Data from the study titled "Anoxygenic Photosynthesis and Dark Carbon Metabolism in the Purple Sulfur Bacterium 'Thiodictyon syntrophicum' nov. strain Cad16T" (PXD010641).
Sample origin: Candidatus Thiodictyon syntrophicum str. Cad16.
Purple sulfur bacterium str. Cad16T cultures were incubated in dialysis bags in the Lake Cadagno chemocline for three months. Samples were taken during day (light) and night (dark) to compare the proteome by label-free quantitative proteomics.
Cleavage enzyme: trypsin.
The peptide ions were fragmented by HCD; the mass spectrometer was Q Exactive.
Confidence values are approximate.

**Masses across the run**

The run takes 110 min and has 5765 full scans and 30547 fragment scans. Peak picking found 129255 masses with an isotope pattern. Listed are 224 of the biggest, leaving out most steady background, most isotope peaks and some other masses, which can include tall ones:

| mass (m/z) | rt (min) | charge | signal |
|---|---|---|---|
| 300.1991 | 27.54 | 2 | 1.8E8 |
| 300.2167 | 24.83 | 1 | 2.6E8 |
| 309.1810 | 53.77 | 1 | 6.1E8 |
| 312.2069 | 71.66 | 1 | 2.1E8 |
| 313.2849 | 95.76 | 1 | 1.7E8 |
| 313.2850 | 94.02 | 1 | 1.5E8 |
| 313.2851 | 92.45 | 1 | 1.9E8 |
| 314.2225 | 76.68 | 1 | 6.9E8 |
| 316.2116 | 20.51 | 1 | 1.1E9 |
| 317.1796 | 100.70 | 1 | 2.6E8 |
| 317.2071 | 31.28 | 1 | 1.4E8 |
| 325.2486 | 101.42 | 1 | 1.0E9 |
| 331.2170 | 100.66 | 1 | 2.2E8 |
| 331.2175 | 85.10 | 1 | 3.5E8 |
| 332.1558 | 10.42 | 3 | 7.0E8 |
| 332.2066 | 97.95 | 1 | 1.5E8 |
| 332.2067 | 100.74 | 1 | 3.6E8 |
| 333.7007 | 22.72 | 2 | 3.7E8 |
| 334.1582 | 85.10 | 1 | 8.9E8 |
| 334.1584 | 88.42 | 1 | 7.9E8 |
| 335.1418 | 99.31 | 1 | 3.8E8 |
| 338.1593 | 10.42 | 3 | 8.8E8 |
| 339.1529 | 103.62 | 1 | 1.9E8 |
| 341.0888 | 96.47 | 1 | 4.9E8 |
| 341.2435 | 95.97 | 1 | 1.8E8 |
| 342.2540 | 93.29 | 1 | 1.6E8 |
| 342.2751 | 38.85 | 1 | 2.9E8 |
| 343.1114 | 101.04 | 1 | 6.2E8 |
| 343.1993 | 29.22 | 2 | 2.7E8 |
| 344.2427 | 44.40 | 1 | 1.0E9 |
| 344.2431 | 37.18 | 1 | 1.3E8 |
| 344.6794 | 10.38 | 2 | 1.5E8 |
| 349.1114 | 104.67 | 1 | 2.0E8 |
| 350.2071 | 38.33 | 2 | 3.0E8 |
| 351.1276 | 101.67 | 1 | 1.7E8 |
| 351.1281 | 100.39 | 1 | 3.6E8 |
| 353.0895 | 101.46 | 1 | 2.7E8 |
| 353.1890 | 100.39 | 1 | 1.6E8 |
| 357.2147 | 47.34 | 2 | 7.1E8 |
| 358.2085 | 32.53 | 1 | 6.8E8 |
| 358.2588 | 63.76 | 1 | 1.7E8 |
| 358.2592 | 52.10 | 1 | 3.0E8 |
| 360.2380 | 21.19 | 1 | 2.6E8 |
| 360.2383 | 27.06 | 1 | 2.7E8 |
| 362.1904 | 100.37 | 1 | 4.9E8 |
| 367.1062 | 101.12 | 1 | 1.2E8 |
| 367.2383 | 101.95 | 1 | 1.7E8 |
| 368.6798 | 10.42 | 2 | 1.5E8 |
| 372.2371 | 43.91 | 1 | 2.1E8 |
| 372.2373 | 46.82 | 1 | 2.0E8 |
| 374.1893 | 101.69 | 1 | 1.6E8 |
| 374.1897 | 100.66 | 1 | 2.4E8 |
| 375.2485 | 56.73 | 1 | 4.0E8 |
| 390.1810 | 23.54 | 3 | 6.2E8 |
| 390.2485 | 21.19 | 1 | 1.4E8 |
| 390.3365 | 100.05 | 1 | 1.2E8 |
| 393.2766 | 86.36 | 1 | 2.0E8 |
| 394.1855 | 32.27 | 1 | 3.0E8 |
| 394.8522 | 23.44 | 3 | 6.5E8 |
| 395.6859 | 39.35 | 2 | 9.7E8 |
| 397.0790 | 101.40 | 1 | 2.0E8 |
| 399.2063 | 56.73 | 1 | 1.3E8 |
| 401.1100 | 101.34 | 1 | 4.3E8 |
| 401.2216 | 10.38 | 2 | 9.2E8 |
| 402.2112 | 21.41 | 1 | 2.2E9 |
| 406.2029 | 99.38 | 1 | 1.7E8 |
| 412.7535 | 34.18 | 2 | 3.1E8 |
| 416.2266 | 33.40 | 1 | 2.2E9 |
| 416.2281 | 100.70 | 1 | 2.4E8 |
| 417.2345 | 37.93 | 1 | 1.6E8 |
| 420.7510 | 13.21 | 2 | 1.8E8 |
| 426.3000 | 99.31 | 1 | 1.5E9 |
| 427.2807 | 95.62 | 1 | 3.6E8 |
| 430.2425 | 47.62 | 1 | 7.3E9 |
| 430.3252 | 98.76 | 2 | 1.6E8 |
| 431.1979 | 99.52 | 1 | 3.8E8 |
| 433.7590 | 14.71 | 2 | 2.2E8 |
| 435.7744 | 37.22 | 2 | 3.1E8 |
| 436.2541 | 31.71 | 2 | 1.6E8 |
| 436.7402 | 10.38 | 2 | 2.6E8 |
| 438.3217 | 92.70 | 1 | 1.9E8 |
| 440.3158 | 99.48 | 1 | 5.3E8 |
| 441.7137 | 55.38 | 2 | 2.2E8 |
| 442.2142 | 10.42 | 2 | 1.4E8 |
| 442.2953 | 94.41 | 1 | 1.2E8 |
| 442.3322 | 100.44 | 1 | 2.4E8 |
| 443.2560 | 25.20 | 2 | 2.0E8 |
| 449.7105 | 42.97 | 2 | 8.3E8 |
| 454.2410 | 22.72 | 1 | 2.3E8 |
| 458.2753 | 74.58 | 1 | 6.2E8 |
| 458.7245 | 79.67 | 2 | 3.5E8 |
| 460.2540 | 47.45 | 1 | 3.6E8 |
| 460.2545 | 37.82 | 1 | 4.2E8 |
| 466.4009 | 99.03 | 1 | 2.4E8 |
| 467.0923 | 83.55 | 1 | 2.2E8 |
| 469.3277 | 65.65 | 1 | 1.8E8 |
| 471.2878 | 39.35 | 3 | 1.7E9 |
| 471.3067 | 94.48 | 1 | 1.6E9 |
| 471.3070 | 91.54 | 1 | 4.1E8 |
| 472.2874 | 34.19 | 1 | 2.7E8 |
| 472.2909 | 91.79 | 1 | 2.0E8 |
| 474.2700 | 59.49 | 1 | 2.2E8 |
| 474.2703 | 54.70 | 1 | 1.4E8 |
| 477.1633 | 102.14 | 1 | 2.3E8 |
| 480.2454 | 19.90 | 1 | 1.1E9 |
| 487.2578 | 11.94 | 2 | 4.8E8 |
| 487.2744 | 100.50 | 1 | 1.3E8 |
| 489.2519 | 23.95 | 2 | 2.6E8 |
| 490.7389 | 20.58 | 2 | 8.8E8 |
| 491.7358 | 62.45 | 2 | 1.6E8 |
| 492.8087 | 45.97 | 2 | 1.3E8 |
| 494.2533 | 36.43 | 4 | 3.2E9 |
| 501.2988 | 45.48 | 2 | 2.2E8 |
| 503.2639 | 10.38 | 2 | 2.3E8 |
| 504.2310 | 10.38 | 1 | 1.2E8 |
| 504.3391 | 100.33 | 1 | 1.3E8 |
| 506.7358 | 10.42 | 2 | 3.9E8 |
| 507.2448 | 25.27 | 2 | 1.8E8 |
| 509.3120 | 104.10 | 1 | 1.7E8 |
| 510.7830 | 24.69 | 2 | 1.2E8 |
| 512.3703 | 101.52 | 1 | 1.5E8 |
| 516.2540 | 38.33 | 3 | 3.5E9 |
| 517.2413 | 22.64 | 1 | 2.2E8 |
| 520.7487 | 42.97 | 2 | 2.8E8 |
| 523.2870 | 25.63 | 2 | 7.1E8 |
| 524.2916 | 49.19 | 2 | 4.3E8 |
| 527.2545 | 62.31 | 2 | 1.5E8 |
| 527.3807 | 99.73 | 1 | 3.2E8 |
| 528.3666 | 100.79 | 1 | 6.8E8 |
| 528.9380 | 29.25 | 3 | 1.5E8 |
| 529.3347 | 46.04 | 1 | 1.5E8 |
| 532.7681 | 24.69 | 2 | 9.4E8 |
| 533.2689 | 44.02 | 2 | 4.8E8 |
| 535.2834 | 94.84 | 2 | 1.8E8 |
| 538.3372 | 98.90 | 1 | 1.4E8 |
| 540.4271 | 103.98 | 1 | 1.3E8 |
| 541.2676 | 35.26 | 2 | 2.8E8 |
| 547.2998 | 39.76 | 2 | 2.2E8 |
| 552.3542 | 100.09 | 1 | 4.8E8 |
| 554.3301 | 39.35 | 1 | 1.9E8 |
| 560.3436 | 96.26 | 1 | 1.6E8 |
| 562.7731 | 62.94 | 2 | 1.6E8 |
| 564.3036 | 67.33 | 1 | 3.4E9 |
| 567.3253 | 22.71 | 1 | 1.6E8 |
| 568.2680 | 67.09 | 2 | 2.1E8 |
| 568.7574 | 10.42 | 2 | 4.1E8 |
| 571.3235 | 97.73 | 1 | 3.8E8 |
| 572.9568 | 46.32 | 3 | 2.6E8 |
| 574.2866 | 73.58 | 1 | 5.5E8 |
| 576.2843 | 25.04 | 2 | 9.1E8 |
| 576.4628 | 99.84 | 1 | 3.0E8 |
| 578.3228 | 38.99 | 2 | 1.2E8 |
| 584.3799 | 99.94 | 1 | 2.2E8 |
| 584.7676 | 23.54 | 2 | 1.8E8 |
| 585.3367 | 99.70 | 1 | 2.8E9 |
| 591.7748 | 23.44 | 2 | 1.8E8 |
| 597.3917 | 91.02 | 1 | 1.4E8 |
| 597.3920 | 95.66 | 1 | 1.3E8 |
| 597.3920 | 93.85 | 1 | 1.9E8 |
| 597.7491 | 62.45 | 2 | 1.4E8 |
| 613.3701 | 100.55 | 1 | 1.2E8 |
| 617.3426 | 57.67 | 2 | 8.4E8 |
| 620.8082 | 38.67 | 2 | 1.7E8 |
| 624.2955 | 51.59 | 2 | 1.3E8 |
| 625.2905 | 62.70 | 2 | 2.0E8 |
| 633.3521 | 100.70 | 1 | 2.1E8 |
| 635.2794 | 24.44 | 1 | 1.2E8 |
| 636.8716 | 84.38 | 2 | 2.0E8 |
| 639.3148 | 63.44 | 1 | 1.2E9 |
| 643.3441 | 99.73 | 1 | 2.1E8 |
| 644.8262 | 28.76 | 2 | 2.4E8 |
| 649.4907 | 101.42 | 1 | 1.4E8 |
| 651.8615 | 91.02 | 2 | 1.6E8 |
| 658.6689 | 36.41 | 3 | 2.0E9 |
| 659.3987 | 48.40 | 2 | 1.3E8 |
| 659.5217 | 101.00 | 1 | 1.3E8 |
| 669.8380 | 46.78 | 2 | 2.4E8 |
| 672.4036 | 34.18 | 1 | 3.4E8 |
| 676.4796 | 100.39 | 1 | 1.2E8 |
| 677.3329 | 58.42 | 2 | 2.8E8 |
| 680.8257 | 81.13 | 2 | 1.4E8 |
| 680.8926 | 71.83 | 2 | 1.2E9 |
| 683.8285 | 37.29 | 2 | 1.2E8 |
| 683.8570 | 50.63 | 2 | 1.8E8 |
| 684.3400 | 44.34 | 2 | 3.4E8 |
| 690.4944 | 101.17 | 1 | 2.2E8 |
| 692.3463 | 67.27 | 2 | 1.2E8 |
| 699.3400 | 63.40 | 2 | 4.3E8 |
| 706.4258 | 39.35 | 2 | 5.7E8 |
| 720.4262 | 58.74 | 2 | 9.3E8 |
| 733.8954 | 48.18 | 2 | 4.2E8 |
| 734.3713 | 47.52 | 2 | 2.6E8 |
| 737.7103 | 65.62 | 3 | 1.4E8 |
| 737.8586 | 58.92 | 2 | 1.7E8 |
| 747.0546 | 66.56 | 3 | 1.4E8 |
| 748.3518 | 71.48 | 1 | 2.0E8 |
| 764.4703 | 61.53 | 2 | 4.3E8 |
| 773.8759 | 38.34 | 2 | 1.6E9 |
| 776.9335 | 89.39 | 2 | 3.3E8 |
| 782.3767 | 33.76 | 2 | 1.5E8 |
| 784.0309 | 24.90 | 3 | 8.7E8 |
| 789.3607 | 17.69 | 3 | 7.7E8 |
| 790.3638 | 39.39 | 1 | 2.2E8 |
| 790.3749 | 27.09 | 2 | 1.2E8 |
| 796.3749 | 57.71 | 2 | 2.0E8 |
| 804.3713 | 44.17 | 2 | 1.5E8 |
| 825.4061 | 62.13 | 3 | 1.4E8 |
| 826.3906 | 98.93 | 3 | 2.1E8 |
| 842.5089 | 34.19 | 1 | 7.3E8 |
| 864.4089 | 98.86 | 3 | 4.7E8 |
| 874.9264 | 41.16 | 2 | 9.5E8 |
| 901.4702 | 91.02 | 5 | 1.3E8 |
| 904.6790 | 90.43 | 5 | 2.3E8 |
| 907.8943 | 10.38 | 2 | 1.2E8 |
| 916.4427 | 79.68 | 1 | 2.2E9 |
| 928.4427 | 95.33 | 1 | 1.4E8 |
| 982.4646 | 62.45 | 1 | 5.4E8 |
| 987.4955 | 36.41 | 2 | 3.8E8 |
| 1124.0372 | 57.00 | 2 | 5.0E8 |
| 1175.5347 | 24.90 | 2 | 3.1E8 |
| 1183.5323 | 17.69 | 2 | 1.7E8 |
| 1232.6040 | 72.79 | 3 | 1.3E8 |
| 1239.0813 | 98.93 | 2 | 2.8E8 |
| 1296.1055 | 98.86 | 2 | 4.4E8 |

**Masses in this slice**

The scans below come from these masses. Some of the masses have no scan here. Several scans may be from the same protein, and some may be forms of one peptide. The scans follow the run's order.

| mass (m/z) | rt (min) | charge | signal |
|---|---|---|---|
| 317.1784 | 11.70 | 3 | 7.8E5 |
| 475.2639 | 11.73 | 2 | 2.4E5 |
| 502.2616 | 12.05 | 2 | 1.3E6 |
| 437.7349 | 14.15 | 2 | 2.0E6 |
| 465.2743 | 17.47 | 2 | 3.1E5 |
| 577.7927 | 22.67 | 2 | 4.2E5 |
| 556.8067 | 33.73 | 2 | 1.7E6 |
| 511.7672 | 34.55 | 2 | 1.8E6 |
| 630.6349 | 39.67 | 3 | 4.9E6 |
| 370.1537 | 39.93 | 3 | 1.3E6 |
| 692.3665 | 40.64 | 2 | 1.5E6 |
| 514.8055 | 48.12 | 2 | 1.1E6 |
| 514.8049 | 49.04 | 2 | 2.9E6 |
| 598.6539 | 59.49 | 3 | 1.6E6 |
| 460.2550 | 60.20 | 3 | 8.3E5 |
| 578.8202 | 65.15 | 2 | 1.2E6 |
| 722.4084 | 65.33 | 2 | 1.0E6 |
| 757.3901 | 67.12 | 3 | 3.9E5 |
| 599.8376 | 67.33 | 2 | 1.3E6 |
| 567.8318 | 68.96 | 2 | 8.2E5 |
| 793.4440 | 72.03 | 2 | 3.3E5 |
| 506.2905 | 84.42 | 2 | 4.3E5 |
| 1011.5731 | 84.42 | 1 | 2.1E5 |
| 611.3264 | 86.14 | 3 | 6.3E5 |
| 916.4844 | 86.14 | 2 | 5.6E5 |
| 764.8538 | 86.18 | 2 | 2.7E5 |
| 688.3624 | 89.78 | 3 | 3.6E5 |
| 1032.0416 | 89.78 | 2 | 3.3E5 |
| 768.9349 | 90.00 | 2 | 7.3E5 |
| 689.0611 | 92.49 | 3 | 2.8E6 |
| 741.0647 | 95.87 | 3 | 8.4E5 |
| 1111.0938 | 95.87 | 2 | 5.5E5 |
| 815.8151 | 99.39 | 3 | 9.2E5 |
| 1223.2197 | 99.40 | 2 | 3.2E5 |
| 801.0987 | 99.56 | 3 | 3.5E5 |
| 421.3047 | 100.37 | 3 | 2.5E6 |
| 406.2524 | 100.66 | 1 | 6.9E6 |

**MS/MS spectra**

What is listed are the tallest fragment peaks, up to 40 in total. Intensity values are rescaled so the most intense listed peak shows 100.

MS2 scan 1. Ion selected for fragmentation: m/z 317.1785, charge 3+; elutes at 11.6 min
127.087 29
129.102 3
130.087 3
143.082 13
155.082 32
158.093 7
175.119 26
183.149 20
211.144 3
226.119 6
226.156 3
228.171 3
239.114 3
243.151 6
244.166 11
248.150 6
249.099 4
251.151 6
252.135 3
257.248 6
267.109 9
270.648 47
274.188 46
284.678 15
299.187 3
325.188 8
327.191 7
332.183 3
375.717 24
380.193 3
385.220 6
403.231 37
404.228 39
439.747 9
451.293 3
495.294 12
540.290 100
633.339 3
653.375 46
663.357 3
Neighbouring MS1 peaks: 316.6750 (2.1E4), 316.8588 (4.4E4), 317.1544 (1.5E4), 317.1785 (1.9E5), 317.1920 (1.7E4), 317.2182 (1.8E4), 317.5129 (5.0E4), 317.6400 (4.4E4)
Peptide call: AAGPLHEVR [high, 99%]
Protein: Host attachment protein (THSYN_26030, A0A2K8UET4, Candidatus Thiodictyon)
Fragment matches: 127.087 = int. GP-CO; 143.082 = b2; 155.082 = int. GP; 158.093 = y1-NH3; 175.119 = y1; 183.149 = int. PL-CO; 211.144 = int. PL; 226.119 = int. AGP; 239.114 = int. HE-CO; 249.099 = int. HE-H2O; 251.151 = int. LH; 267.109 = int. HE; 270.648 = y4 2+; 274.188 = y2; 327.191 = y5 2+; 375.717 = y6 2+; 380.193 = int. LHE; 385.220 = y3-H2O; 403.231 = y3; 404.228 = y7 2+; 439.747 = y8 2+; 540.290 = y4; 653.375 = y5

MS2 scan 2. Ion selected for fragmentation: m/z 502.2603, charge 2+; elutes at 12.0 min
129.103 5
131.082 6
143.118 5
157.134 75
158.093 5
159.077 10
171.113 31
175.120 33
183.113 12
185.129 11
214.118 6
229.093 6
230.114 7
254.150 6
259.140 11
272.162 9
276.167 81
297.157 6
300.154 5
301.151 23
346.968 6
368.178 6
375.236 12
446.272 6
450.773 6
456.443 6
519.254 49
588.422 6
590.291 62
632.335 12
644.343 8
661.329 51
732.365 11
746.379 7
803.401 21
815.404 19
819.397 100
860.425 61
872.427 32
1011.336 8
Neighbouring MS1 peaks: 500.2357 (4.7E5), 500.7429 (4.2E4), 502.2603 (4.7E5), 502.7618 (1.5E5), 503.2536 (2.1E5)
Peptide call: AISAAAGGETR [high, 99%]
Protein: VWA domain-containing protein (THSYN_30880, A0A2K8UIE6, Candidatus Thiodictyon)
Fragment matches: 131.082 = int. SA-CO; 157.134 = a2; 158.093 = y1-NH3; 159.077 = int. SA; 175.120 = y1; 185.129 = b2; 214.118 = int. AAA; 230.114 = int. SAA; 254.150 = b3-H2O; 259.140 = y2-NH3; 272.162 = b3; 276.167 = y2; 301.151 = int. SAAA; 519.254 = y5; 590.291 = y6; 661.329 = y7; 732.365 = y8; 819.397 = y9

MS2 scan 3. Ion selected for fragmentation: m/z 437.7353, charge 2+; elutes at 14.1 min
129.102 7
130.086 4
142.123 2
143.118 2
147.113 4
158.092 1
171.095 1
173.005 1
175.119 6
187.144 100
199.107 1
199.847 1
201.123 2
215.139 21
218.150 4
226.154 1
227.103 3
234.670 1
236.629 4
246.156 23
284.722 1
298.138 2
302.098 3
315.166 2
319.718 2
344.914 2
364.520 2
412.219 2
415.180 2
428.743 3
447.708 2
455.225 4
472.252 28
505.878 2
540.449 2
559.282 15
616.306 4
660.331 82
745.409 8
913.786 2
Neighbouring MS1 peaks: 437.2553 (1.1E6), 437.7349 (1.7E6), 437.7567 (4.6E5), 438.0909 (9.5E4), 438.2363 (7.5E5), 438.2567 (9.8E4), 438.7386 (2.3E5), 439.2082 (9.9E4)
Peptide call: TLTSPEAR [high, 99%]
Protein: Host attachment protein (THSYN_26030, A0A2K8UET4, Candidatus Thiodictyon)
Fragment matches: 158.092 = y1-NH3; 175.119 = y1; 187.144 = a2; 199.107 = int. PE-CO; 215.139 = b2; 227.103 = int. PE; 236.629 = y4 2+; 246.156 = y2; 298.138 = int. PEA; 415.180 = int. TSPE; 455.225 = y4-NH3; 472.252 = y4; 559.282 = y5; 660.331 = y6

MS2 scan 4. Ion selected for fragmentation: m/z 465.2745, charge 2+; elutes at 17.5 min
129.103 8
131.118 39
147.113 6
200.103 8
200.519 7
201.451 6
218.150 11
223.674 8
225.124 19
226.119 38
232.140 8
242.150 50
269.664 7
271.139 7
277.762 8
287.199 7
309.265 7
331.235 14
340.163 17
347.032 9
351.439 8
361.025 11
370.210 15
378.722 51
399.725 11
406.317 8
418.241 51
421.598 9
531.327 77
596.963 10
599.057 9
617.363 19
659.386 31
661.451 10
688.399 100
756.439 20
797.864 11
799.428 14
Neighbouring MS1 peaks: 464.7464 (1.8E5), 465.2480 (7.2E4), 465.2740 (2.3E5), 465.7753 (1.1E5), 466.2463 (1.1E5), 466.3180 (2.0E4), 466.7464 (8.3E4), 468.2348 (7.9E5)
Peptide call: LQAAQSIAK [high, 99%]
Protein: Efflux transporter periplasmic adaptor subunit (THSYN_14125, A0A2K8U979, Candidatus Thiodictyon)
Fragment matches: 129.103 = y1-H2O; 147.113 = y1; 218.150 = y2; 225.124 = b2-NH3; 242.150 = b2; 271.139 = int. QAA; 331.235 = y3; 399.725 = y8-H2O 2+; 617.363 = y6; 688.399 = y7; 799.428 = y8-NH3
Probably mixed in: GDPQLAATR, 2+, precursor 464.75. Ions: 418.241 = y4; 531.327 = y5; 659.386 = y6; 756.439 = y7

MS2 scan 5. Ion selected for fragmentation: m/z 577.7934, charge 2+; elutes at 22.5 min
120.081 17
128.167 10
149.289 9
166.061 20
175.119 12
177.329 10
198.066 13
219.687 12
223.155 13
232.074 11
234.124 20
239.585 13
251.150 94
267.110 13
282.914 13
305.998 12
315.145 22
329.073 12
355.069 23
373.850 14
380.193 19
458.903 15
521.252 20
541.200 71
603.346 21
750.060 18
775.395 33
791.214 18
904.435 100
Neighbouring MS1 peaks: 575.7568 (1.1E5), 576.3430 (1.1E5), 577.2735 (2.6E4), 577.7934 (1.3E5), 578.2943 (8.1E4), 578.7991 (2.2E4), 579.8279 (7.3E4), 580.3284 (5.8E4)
Peptide call: LHEGDLVTDR [high, 99%]
Protein: Host attachment protein (THSYN_26030, A0A2K8UET4, Candidatus Thiodictyon)
Fragment matches: 175.119 = y1; 223.155 = a2; 251.150 = b2; 267.110 = int. HE; 380.193 = b3; 521.252 = y9 2+; 603.346 = y5; 775.395 = y7; 904.435 = y8

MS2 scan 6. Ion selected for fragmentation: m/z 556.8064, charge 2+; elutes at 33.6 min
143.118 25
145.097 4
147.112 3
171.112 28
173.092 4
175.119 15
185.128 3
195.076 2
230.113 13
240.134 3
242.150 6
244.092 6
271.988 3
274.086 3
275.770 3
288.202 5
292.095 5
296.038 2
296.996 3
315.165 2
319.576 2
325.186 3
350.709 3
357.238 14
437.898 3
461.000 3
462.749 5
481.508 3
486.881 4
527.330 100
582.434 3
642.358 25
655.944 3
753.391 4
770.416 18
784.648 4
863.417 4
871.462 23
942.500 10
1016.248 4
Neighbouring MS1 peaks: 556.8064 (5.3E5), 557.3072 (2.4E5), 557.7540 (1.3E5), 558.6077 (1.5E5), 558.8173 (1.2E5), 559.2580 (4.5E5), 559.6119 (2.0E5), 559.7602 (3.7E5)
Peptide call: GLATQDPAAIR [high, 99%]
Protein: Host attachment protein (THSYN_26030, A0A2K8UET4, Candidatus Thiodictyon)
Fragment matches: 143.118 = a2; 145.097 = int. AT-CO; 171.112 = b2; 173.092 = int. AT; 175.119 = y1; 185.128 = int. LA; 230.113 = int. TQ; 240.134 = int. PAA; 242.150 = b3; 244.092 = int. QD; 288.202 = y2; 325.186 = b4-H2O; 462.749 = y9-H2O 2+; 527.330 = y5; 642.358 = y6; 753.391 = y7-NH3; 770.416 = y7; 871.462 = y8; 942.500 = y9

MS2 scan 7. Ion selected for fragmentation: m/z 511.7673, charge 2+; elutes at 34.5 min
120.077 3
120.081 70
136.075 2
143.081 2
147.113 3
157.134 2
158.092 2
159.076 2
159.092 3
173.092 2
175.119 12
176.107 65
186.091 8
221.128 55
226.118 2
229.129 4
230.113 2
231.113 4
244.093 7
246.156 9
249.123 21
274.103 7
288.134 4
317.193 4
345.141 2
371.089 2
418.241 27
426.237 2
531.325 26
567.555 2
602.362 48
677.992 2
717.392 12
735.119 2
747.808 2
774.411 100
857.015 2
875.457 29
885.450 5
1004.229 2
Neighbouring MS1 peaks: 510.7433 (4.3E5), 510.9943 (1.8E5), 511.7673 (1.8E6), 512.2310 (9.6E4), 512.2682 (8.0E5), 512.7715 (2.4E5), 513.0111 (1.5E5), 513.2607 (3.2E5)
Peptide call: FTGDALTAAR [high, 99%]
Protein: Heat-shock protein Hsp70 (THSYN_18600, A0A2K8UBF4, Candidatus Thiodictyon)
Fragment matches: 120.081 = immonium F; 143.081 = int. AA; 158.092 = y1-NH3; 159.076 = int. TG; 173.092 = int. TA; 175.119 = y1; 221.128 = a2; 229.129 = y2-NH3; 231.113 = b2-H2O; 244.093 = int. GDA; 246.156 = y2; 249.123 = b2; 274.103 = int. TGD; 288.134 = b3-H2O; 317.193 = y3; 345.141 = int. TGDA; 418.241 = y4; 531.325 = y5; 602.362 = y6; 717.392 = y7; 774.411 = y8; 875.457 = y9

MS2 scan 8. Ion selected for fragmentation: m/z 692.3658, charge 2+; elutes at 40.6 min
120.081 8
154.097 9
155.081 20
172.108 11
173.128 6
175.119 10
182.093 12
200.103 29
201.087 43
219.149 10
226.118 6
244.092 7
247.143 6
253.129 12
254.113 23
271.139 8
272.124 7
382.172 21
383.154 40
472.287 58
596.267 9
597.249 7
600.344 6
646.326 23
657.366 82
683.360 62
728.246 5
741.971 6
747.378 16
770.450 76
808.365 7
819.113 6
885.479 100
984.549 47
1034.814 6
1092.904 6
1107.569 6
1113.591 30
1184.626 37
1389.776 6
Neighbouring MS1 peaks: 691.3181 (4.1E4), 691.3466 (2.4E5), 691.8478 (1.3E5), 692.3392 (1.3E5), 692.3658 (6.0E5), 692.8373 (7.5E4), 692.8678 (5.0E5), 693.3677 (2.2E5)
Peptide call: QAAEVDLGQPVTR [high, 99%]
Protein: Heat-shock protein Hsp70 (THSYN_18600, A0A2K8UBF4, Candidatus Thiodictyon)
Fragment matches: 172.108 = a2; 175.119 = y1; 182.093 = b2-H2O; 200.103 = b2; 201.087 = int. AE; 226.118 = int. QP; 253.129 = b3-H2O; 254.113 = b3-NH3; 271.139 = b3; 272.124 = int. AAE; 382.172 = b4-H2O; 383.154 = b4-NH3; 472.287 = y4; 596.267 = b6-H2O; 597.249 = b6-NH3; 600.344 = y5; 657.366 = y6; 683.360 = prec-H2O 2+; 770.450 = y7; 885.479 = y8; 984.549 = y9; 1113.591 = y10; 1184.626 = y11

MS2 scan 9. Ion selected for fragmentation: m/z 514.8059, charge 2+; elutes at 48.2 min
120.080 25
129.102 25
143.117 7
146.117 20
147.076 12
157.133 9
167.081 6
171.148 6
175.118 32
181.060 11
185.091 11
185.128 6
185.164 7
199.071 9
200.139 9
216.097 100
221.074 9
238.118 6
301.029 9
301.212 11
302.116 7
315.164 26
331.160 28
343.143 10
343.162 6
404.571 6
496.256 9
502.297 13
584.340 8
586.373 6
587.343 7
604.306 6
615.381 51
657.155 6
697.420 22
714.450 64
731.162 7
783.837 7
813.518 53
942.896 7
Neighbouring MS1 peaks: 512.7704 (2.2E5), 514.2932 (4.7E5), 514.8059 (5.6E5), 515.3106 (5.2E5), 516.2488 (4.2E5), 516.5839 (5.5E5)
Peptide call: SQVVLVIDR [fairly high, 90%]
Protein: VWA domain-containing protein (THSYN_30880, A0A2K8UIE6, Candidatus Thiodictyon)
Fragment matches: 175.118 = y1; 199.071 = b2-NH3; 216.097 = b2; 315.164 = b3; 502.297 = y4; 615.381 = y5; 697.420 = y6-NH3; 714.450 = y6; 813.518 = y7

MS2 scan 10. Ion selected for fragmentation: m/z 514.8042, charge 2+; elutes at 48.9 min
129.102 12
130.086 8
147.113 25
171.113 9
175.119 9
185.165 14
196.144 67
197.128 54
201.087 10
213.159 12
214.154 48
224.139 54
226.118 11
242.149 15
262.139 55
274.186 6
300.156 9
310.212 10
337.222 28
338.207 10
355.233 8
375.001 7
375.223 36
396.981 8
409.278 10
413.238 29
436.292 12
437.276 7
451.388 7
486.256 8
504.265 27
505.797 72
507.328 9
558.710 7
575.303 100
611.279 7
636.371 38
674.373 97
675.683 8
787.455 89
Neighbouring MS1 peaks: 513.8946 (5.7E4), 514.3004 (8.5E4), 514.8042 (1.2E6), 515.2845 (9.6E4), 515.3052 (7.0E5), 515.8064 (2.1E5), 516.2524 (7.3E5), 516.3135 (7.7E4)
Peptide call: QLIVAEIDK [high, 99%]
Protein: Host attachment protein (THSYN_26030, A0A2K8UET4, Candidatus Thiodictyon)
Fragment matches: 129.102 = y1-H2O; 130.086 = y1-NH3; 147.113 = y1; 171.113 = int. VA; 185.165 = int. IV-CO; 201.087 = int. AE; 213.159 = int. IV; 214.154 = a2; 224.139 = b2-H2O; 242.149 = b2; 262.139 = y2; 300.156 = int. VAE; 337.222 = b3-H2O; 338.207 = b3-NH3; 355.233 = b3; 375.223 = y3; 413.238 = int. IVAE; 436.292 = b4-H2O; 437.276 = b4-NH3; 486.256 = y4-H2O; 504.265 = y4; 505.797 = prec-H2O 2+; 507.328 = b5-H2O; 575.303 = y5; 636.371 = b6-H2O; 674.373 = y6; 787.455 = y7

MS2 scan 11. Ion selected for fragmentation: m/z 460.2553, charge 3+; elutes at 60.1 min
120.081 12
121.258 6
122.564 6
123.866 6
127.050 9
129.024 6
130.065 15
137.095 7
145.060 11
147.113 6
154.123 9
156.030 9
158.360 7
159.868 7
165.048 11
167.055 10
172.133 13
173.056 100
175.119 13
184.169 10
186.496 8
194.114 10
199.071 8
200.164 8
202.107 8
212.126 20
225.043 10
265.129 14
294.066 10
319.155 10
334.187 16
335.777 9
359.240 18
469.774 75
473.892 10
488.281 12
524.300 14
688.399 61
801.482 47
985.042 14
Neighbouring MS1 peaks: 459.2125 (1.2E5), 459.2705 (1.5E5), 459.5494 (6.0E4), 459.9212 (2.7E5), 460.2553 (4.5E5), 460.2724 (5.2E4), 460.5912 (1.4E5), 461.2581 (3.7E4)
Peptide call: DGAPVHLSLELAR picked at isotope +1 [high, 99%]
Protein: Heat-shock protein Hsp70 (THSYN_18600, A0A2K8UBF4, Candidatus Thiodictyon)
Fragment matches: 145.060 = a2; 173.056 = b2; 175.119 = y1; 334.187 = int. PVH; 359.240 = y3; 469.774 = y8 2+; 488.281 = y4; 688.399 = y6; 801.482 = y7

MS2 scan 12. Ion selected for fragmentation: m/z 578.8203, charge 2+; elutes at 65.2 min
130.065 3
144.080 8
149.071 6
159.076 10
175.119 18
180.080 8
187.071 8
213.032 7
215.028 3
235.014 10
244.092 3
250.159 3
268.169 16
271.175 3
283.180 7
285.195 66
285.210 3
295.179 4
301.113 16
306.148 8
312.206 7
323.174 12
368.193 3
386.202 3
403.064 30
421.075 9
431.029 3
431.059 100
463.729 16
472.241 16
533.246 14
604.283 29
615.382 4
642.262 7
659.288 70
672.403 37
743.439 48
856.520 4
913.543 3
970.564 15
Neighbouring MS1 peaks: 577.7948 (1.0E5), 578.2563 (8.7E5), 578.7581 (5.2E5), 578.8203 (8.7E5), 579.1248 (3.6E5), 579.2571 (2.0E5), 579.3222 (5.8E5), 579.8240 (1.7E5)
Peptide call: DAGGLAGLEVVR [high, 99%]
Protein: Heat-shock protein Hsp70 (THSYN_18600, A0A2K8UBF4, Candidatus Thiodictyon)
Fragment matches: 159.076 = a2; 175.119 = y1; 187.071 = b2; 244.092 = b3; 301.113 = b4; 615.382 = y5; 672.403 = y6; 743.439 = y7; 856.520 = y8; 913.543 = y9; 970.564 = y10

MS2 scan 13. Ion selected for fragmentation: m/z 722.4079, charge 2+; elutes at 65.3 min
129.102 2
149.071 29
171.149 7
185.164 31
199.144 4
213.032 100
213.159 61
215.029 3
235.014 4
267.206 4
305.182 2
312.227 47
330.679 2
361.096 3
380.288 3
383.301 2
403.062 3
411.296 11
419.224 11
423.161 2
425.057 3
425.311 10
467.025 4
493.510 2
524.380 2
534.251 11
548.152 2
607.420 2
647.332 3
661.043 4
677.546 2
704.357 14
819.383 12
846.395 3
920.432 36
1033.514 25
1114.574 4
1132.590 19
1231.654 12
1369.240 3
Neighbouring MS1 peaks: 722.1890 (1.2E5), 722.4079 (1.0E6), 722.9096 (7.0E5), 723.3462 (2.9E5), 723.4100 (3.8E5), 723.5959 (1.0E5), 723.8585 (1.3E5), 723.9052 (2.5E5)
Peptide call: VLVVLTDGIDNASK [high, 99%]
Protein: VWA domain-containing protein (THSYN_30880, A0A2K8UIE6, Candidatus Thiodictyon)
Fragment matches: 129.102 = y1-H2O; 171.149 = int. VV-CO; 185.164 = a2; 199.144 = int. VV; 213.159 = b2; 305.182 = y3; 312.227 = b3; 383.301 = a4; 411.296 = b4; 419.224 = y4; 425.311 = int. LVVL; 524.380 = b5; 534.251 = y5; 607.420 = b6-H2O; 647.332 = y6; 704.357 = y7; 819.383 = y8; 920.432 = y9; 1033.514 = y10; 1114.574 = y11-H2O; 1132.590 = y11; 1231.654 = y12

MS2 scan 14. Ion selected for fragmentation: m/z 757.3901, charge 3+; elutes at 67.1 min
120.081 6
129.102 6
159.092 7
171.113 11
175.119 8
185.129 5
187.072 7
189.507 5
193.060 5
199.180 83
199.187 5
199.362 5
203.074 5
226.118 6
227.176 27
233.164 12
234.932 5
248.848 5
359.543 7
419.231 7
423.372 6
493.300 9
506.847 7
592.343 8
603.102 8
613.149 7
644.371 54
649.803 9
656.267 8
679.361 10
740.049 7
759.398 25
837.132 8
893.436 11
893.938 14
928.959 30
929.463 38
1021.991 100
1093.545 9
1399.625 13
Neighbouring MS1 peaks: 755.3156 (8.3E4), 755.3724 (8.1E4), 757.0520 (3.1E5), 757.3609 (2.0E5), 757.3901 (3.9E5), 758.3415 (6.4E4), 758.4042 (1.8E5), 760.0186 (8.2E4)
Peptide call: LLGEANAQDRDDLVDGIEAVR picked at isotope +1 [fairly high, 90%]
Protein: Heat-shock protein Hsp70 (THSYN_18600, A0A2K8UBF4, Candidatus Thiodictyon)
Fragment matches: 171.113 = int. LG; 175.119 = y1; 187.072 = int. GE; 199.180 = a2; 227.176 = b2; 644.371 = y6; 649.803 = b12 2+; 679.361 = y12 2+; 759.398 = y7; 893.436 = y16 2+; 893.938 = y16 2+ iso1; 928.959 = y17 2+; 929.463 = y17 2+ iso1; 1021.991 = y19 2+

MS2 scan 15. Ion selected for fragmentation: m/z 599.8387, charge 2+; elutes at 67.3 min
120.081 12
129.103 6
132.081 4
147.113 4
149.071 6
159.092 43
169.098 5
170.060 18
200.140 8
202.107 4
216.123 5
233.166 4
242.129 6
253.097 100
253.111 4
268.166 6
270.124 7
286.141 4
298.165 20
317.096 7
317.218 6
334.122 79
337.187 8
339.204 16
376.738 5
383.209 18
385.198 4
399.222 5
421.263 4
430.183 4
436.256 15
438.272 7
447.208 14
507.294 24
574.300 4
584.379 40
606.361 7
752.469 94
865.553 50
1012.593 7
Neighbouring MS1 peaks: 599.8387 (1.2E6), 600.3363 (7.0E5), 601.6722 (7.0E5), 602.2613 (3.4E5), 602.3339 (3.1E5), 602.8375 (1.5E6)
Peptide call: WM(ox)LPAPAVAVK [high, 99%]
Protein: Epimerase (THSYN_10985, A0A2K8U7A3, Candidatus Thiodictyon)
Fragment matches: 129.103 = y1-H2O; 147.113 = y1; 159.092 = immonium W; 169.098 = int. PA; 268.166 = int. PAV; 270.124 = b2-CH4SO; 317.218 = y3; 334.122 = b2; 337.187 = int. PAPA; 339.204 = int. APAV; 376.738 = y8 2+; 383.209 = b3-CH4SO; 436.256 = int. PAPAV; 438.272 = int. PAVAV; 447.208 = b3; 507.294 = int. PAPAVA; 584.379 = y6; 752.469 = y8; 865.553 = y9; 1012.593 = y10

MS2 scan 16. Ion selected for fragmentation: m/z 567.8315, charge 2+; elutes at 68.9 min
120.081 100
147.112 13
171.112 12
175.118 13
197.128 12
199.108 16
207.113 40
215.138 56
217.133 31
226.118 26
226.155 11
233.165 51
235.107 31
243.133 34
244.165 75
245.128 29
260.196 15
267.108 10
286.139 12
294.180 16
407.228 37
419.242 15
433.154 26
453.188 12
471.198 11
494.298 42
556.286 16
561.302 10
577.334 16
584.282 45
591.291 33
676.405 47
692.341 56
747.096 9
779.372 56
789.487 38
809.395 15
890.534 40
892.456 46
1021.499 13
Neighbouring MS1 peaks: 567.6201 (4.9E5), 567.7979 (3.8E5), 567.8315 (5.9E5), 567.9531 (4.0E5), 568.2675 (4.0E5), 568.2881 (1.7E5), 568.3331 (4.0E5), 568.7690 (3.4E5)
Peptide call: FPTLVAVYPK [high, 99%]
Protein: VWA domain-containing protein (THSYN_30880, A0A2K8UIE6, Candidatus Thiodictyon)
Fragment matches: 120.081 = immonium F; 147.112 = y1; 217.133 = a2; 226.155 = y2-H2O; 244.165 = y2; 245.128 = b2; 407.228 = y3; 494.298 = y9 2+; 577.334 = y5; 676.405 = y6; 789.487 = y7; 890.534 = y8
Probably mixed in: EHFGIPQISTGDMLR, 3+, precursor 567.62. Ions: 175.118 = y1; 267.108 = b2; 419.242 = y3; 471.198 = b4; 584.282 = b5; 591.291 = y5; 692.341 = y6; 779.372 = y7; 809.395 = b7; 892.456 = y8

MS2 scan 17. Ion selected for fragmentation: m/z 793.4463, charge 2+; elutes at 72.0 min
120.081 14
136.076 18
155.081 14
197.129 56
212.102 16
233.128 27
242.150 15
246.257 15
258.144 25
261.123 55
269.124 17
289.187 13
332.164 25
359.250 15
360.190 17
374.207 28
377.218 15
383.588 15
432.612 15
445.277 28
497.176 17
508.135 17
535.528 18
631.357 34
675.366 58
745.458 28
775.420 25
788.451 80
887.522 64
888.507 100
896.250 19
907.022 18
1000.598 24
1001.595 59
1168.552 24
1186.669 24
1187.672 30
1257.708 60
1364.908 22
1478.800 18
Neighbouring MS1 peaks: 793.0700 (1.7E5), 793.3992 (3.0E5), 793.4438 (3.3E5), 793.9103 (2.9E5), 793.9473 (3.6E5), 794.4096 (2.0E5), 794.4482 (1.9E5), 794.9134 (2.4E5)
Peptide call: AGLSAGELVITEGLQK [high, 99%]
Protein: Efflux transporter periplasmic adaptor subunit (THSYN_14125, A0A2K8U979, Candidatus Thiodictyon)
Fragment matches: 242.150 = b3; 258.144 = y2-NH3; 445.277 = y4; 675.366 = y6; 788.451 = y7; 887.522 = y8; 1000.598 = y9; 1186.669 = y11; 1187.672 = y11 iso1; 1257.708 = y12

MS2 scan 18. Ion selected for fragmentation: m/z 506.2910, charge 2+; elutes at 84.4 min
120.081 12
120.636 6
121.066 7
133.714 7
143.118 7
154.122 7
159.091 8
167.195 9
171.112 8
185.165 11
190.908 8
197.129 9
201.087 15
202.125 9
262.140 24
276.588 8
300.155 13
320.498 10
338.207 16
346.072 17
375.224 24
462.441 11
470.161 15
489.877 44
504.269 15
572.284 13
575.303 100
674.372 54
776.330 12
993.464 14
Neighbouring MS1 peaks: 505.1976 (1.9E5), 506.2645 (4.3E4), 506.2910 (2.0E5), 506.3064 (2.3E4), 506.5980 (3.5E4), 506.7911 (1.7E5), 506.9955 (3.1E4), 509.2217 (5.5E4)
Relative to scan 10, this peptide measures about 17.03 Da lighter. Shared peaks include that scan's y2, y3, y4, y5 and y6. Shifted by that mass: scan 10's b3 to 338.207.
Peptide call: (pyro)-QLIVAEIDK [high, 99%]
Protein: Host attachment protein (THSYN_26030, A0A2K8UET4, Candidatus Thiodictyon)
Fragment matches: 143.118 = int. VA-CO; 171.112 = int. VA; 197.129 = a2; 201.087 = int. AE; 262.140 = y2; 300.155 = int. VAE; 338.207 = b3; 375.224 = y3; 504.269 = y4; 575.303 = y5; 674.372 = y6

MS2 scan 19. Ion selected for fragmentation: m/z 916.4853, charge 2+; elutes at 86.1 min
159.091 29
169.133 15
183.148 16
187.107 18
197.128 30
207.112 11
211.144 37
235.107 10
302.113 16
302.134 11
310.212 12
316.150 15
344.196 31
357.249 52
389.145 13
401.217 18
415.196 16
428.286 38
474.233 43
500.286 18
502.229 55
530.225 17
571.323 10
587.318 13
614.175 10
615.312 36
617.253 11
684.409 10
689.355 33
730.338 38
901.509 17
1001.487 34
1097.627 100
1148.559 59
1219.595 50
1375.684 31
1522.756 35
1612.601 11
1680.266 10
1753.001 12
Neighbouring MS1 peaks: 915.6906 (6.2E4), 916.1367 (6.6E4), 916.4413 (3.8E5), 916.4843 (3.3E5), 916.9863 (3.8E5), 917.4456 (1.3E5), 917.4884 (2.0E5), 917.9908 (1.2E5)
Peptide call: IPVFGVAFGSQADDAPLK [fairly high, 90%]
Protein: VWA domain-containing protein (THSYN_30880, A0A2K8UIE6, Candidatus Thiodictyon)
Fragment matches: 183.148 = a2; 211.144 = b2; 310.212 = b3; 344.196 = int. PVF; 357.249 = y3; 401.217 = int. PVFG; 428.286 = y4; 500.286 = int. PVFGV; 571.323 = int. PVFGVA; 684.409 = b7; 1001.487 = y10; 1148.559 = y11; 1219.595 = y12; 1375.684 = y14; 1522.756 = y15

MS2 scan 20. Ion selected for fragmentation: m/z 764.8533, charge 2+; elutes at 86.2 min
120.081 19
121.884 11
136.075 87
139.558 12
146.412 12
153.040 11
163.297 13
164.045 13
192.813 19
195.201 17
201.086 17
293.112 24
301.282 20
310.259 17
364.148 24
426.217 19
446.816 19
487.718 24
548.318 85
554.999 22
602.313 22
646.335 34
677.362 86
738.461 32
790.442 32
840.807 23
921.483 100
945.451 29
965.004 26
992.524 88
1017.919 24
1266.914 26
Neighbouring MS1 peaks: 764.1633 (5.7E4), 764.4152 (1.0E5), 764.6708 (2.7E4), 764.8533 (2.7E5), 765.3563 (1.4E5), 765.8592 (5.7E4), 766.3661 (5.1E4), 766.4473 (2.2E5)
Peptide call: EDYEAMIEPYLR [fairly high, 90%]
Protein: Heat-shock protein Hsp70 (THSYN_18600, A0A2K8UBF4, Candidatus Thiodictyon)
Fragment matches: 136.075 = immonium Y; 201.086 = int. EA; 293.112 = int. YE; 364.148 = int. YEA; 548.318 = y4; 677.362 = y5; 790.442 = y6; 921.483 = y7; 992.524 = y8

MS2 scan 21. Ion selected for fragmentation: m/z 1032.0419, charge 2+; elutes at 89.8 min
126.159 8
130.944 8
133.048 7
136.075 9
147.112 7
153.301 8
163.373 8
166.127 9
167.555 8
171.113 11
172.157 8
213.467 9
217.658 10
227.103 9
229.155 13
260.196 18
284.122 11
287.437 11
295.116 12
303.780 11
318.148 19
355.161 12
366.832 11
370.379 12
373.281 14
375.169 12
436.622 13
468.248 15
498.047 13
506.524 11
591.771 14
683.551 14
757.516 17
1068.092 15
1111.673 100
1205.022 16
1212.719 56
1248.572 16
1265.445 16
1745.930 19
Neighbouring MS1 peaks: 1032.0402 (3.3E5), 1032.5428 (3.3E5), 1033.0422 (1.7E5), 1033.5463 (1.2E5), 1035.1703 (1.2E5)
Peptide call: VAM(ox)GPESYTPQEISALILK [high, 99%]
Protein: Heat-shock protein Hsp70 (THSYN_18600, A0A2K8UBF4, Candidatus Thiodictyon)
Fragment matches: 136.075 = immonium Y; 147.112 = y1; 171.113 = b2; 227.103 = int. PE; 260.196 = y2; 284.122 = int. GPE; 318.148 = b3; 355.161 = int. PQE; 373.281 = y3; 375.169 = b4; 468.248 = int. PQEI; 757.516 = y7; 1111.673 = y10; 1212.719 = y11; 1745.930 = y16

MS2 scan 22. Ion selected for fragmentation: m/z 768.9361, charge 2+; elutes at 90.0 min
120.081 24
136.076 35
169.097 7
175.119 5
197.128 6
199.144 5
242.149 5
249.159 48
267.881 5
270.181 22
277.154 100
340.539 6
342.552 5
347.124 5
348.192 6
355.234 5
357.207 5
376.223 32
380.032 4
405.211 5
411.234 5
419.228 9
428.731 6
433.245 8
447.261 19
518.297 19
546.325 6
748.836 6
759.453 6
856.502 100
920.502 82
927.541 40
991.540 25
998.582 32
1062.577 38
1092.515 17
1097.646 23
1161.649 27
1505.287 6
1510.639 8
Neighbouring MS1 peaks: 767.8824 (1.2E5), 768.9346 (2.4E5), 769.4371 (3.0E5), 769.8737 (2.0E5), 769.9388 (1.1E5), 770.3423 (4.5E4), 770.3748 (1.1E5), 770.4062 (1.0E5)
Peptide call: LYVVAAPAFLGM(ox)LR [fairly high, 90%]
Protein: Host attachment protein (THSYN_26030, A0A2K8UET4, Candidatus Thiodictyon)
Fragment matches: 120.081 = immonium F; 136.076 = immonium Y; 169.097 = int. AP; 175.119 = y1; 199.144 = int. VV; 242.149 = int. VAA; 249.159 = a2; 270.181 = int. VVA; 277.154 = b2; 376.223 = b3; 433.245 = int. YVVA; 546.325 = b5; 759.453 = y7-CH4SO; 856.502 = y8-CH4SO; 920.502 = y8; 927.541 = y9-CH4SO; 991.540 = y9; 998.582 = y10-CH4SO; 1062.577 = y10; 1097.646 = y11-CH4SO; 1161.649 = y11

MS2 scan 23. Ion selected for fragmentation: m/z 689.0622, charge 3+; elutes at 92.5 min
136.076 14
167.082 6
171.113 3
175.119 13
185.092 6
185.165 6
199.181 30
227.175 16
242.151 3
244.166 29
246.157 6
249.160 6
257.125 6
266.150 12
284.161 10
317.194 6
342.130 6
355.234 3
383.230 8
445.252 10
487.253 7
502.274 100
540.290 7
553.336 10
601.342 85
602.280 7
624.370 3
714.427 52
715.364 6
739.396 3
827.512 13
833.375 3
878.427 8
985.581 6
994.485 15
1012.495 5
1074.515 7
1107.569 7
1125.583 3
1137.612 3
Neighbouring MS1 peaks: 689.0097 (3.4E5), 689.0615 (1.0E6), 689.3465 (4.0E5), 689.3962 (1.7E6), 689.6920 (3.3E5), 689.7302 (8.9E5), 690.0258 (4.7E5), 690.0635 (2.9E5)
Peptide call: LLPSVVGLADDGTLLVGQAAR [high, 99%]
Protein: Heat-shock protein Hsp70 (THSYN_18600, A0A2K8UBF4, Candidatus Thiodictyon)
Fragment matches: 167.082 = int. PS-H2O; 171.113 = int. GL; 175.119 = y1; 185.092 = int. PS; 199.181 = a2; 227.175 = b2; 242.151 = int. GLA; 246.157 = y2; 257.125 = int. GQA; 266.150 = int. PSV-H2O; 284.161 = int. PSV; 317.194 = y3; 383.230 = int. PSVV; 445.252 = y4; 502.274 = y5; 553.336 = int. PSVVGL; 601.342 = y6; 714.427 = y7; 827.512 = y8; 985.581 = y10; 1137.612 = b12

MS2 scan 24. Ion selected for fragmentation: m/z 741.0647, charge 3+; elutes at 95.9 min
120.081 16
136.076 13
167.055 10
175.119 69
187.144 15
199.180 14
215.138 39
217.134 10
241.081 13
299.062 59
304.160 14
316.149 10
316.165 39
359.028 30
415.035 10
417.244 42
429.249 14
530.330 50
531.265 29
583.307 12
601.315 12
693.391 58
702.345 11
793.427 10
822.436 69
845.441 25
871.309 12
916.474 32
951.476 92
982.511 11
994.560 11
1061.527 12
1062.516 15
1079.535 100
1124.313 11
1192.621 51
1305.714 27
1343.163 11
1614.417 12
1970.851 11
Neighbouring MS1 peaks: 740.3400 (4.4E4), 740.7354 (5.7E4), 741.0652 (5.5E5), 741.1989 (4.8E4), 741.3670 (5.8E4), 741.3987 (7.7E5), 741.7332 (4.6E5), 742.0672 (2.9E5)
Peptide call: ITLSDAPFALIQEEYLLER [high, 99%]
Protein: Heat-shock protein Hsp70 (THSYN_18600, A0A2K8UBF4, Candidatus Thiodictyon)
Fragment matches: 120.081 = immonium F; 136.076 = immonium Y; 175.119 = y1; 187.144 = a2; 215.138 = b2; 304.160 = y2; 316.149 = int. LSD; 316.165 = int. APF; 417.244 = y3; 429.249 = int. PFAL; 530.330 = y4; 531.265 = y8-H2O 2+; 583.307 = b6-H2O; 601.315 = b6; 693.391 = y5; 822.436 = y6; 845.441 = b8; 916.474 = b9; 951.476 = y7; 1061.527 = y8-H2O; 1062.516 = y8-NH3; 1079.535 = y8; 1192.621 = y9; 1305.714 = y10

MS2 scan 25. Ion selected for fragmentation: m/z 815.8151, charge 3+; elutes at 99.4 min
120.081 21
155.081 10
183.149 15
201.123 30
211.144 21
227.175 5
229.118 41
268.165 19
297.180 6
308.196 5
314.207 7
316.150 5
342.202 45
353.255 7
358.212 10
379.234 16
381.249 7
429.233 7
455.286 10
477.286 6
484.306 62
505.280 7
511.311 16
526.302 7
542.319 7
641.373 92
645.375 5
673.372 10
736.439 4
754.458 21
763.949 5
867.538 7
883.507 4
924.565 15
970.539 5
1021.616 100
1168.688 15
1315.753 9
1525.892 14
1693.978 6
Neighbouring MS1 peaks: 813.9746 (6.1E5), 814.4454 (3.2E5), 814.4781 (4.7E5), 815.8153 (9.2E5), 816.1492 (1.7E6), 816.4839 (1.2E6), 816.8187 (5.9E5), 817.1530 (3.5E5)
Peptide call: DIILSPLPAPLFFPGLLPLQAGR [high, 99%]
Protein: Epimerase (THSYN_10985, A0A2K8U7A3, Candidatus Thiodictyon)
Fragment matches: 120.081 = immonium F; 155.081 = int. PG; 183.149 = int. PL-CO; 201.123 = a2; 211.144 = int. PL; 227.175 = int. II; 229.118 = b2; 268.165 = int. PGL; 308.196 = int. PLP; 314.207 = a3; 342.202 = b3; 358.212 = int. PLF; 379.234 = int. PLPA; 381.249 = int. PGLL; 455.286 = b4; 505.280 = int. PLFF; 511.311 = y10 2+; 526.302 = int. PAPLF; 542.319 = b5; 641.373 = y6; 673.372 = int. PAPLFF; 754.458 = y7; 867.538 = y8; 924.565 = y9; 1021.616 = y10; 1168.688 = y11; 1315.753 = y12; 1525.892 = y14; 1693.978 = y16

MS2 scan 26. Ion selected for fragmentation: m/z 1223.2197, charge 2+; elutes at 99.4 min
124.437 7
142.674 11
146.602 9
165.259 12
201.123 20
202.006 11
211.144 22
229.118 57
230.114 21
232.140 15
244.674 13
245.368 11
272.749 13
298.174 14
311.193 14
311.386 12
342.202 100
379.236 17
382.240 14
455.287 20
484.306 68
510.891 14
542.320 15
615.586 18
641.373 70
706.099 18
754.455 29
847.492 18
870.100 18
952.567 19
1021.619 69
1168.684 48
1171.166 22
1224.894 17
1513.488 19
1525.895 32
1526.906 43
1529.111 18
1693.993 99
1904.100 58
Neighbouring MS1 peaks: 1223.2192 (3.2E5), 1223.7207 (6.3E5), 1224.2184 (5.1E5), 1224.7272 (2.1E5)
Same neutral mass as scan 25, in a different charge state and at about the same time. Recurring here: that scan's b4, b5, y6, y7, y10, y11, y14 and y16.
Peptide call: DIILSPLPAPLFFPGLLPLQAGR [high, 99%]
Protein: Epimerase (THSYN_10985, A0A2K8U7A3, Candidatus Thiodictyon)
Fragment matches: 201.123 = a2; 211.144 = int. PL; 229.118 = b2; 232.140 = y2; 298.174 = int. LSP; 342.202 = b3; 379.236 = int. PLPA; 455.287 = b4; 542.320 = b5; 641.373 = y6; 754.455 = y7; 847.492 = y16 2+; 952.567 = y18 2+; 1021.619 = y10; 1168.684 = y11; 1525.895 = y14; 1526.906 = y14 iso1; 1693.993 = y16; 1904.100 = y18

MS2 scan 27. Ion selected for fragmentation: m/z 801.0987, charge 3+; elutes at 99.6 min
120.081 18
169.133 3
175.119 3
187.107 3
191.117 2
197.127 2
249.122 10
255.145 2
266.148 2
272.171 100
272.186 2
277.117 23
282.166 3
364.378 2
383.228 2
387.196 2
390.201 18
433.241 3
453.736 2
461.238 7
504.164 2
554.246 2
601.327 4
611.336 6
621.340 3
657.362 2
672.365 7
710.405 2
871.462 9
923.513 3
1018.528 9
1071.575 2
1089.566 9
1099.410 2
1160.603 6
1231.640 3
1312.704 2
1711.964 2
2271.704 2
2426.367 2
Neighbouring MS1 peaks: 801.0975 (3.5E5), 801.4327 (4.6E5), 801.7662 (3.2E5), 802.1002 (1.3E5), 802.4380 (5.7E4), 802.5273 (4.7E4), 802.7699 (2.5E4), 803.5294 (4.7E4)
Peptide call: FELAPVSVIDVAAAFAQALTDPR [high, 99%]
Protein: Epimerase (THSYN_10985, A0A2K8U7A3, Candidatus Thiodictyon)
Fragment matches: 120.081 = immonium F; 169.133 = int. PV-CO; 175.119 = y1; 187.107 = int. VS; 197.127 = int. PV; 249.122 = a2; 255.145 = y2-NH3; 272.171 = y2; 277.117 = b2; 383.228 = int. PVSV; 387.196 = y3; 390.201 = b3; 433.241 = a4; 461.238 = b4; 601.327 = y5; 611.336 = int. PVSVID; 657.362 = b6; 672.365 = y6; 871.462 = y8; 1018.528 = y9; 1071.575 = b10; 1089.566 = y10; 1160.603 = y11; 1231.640 = y12; 1312.704 = b13

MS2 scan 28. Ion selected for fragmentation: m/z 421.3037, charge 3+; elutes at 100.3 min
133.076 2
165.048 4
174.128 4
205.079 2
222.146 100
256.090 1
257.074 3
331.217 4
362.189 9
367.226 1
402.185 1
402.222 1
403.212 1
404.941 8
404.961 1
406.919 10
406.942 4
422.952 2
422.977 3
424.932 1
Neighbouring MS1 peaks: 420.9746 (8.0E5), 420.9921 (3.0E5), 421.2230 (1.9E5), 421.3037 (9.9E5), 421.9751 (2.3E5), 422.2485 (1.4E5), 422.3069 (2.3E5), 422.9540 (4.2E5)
Peptide call: no confident match

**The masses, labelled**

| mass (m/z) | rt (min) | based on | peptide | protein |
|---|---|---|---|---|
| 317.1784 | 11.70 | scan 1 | AAGPLHEVR | Host attachment protein (A0A2K8UET4) |
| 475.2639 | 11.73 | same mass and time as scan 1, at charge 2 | AAGPLHEVR | Host attachment protein (A0A2K8UET4) |
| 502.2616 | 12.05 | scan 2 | AISAAAGGETR | VWA domain-containing protein (A0A2K8UIE6) |
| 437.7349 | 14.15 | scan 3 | TLTSPEAR | Host attachment protein (A0A2K8UET4) |
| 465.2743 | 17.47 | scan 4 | LQAAQSIAK | Efflux transporter periplasmic adaptor subunit (A0A2K8U979) |
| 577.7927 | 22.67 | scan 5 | LHEGDLVTDR | Host attachment protein (A0A2K8UET4) |
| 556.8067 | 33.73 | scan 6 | GLATQDPAAIR | Host attachment protein (A0A2K8UET4) |
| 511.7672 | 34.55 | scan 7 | FTGDALTAAR | Heat-shock protein Hsp70 (A0A2K8UBF4) |
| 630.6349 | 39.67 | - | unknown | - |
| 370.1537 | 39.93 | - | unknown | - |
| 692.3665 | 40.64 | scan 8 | QAAEVDLGQPVTR | Heat-shock protein Hsp70 (A0A2K8UBF4) |
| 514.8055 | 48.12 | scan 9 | SQVVLVIDR | VWA domain-containing protein (A0A2K8UIE6) |
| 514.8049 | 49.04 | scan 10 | QLIVAEIDK | Host attachment protein (A0A2K8UET4) |
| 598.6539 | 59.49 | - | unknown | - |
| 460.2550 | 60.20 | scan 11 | DGAPVHLSLELAR picked at isotope +1 | Heat-shock protein Hsp70 (A0A2K8UBF4) |
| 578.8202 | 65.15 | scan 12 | DAGGLAGLEVVR | Heat-shock protein Hsp70 (A0A2K8UBF4) |
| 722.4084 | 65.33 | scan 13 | VLVVLTDGIDNASK | VWA domain-containing protein (A0A2K8UIE6) |
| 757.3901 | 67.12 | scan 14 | LLGEANAQDRDDLVDGIEAVR picked at isotope +1 | Heat-shock protein Hsp70 (A0A2K8UBF4) |
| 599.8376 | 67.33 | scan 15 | WM(ox)LPAPAVAVK | Epimerase (A0A2K8U7A3) |
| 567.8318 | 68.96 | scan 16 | FPTLVAVYPK | VWA domain-containing protein (A0A2K8UIE6) |
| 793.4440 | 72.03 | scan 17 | AGLSAGELVITEGLQK | Efflux transporter periplasmic adaptor subunit (A0A2K8U979) |
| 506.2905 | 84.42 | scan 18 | (pyro)-QLIVAEIDK | Host attachment protein (A0A2K8UET4) |
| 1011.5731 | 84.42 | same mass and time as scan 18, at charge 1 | (pyro)-QLIVAEIDK | Host attachment protein (A0A2K8UET4) |
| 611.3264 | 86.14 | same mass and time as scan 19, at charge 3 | IPVFGVAFGSQADDAPLK | VWA domain-containing protein (A0A2K8UIE6) |
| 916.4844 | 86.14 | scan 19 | IPVFGVAFGSQADDAPLK | VWA domain-containing protein (A0A2K8UIE6) |
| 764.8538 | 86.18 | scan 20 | EDYEAMIEPYLR | Heat-shock protein Hsp70 (A0A2K8UBF4) |
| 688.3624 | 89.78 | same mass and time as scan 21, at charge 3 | VAM(ox)GPESYTPQEISALILK | Heat-shock protein Hsp70 (A0A2K8UBF4) |
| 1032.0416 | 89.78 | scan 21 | VAM(ox)GPESYTPQEISALILK | Heat-shock protein Hsp70 (A0A2K8UBF4) |
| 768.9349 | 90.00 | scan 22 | LYVVAAPAFLGM(ox)LR | Host attachment protein (A0A2K8UET4) |
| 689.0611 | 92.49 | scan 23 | LLPSVVGLADDGTLLVGQAAR | Heat-shock protein Hsp70 (A0A2K8UBF4) |
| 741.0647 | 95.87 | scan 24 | ITLSDAPFALIQEEYLLER | Heat-shock protein Hsp70 (A0A2K8UBF4) |
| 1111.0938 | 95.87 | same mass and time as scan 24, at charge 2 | ITLSDAPFALIQEEYLLER | Heat-shock protein Hsp70 (A0A2K8UBF4) |
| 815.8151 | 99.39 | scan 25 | DIILSPLPAPLFFPGLLPLQAGR | Epimerase (A0A2K8U7A3) |
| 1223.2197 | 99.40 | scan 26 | DIILSPLPAPLFFPGLLPLQAGR | Epimerase (A0A2K8U7A3) |
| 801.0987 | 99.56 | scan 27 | FELAPVSVIDVAAAFAQALTDPR | Epimerase (A0A2K8U7A3) |
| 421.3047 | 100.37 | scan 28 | unknown | - |
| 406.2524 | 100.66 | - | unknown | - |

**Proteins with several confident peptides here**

- Scans 1, 3, 5, 6, 10, 18 and 22: 6 peptides of Host attachment protein (THSYN_26030, A0A2K8UET4, Candidatus Thiodictyon). These scans cover residues 21-47, 95-108 and 117-136 of its 143 residues.
- Scans 2, 9, 13, 16 and 19: 5 peptides of VWA domain-containing protein (THSYN_30880, A0A2K8UIE6, Candidatus Thiodictyon). These scans cover residues 274-283, 385-393, 505-518 and 547-575 of its 593 residues.
- Scans 4 and 17: 2 peptides of Efflux transporter periplasmic adaptor subunit (THSYN_14125, A0A2K8U979, Candidatus Thiodictyon). These scans cover residues 154-162 and 355-370 of its 395 residues.
- Scans 7, 8, 11, 12, 14, 20, 21, 23 and 24: 9 peptides of Heat-shock protein Hsp70 (THSYN_18600, A0A2K8UBF4, Candidatus Thiodictyon). These scans cover residues 35-55, 79-97, 101-113, 132-143, 241-284, 485-494 and 548-568 of its 595 residues.
- Scans 15, 25, 26 and 27: 3 peptides of Epimerase (THSYN_10985, A0A2K8U7A3, Candidatus Thiodictyon). These scans cover residues 166-211 and 243-253 of its 307 residues.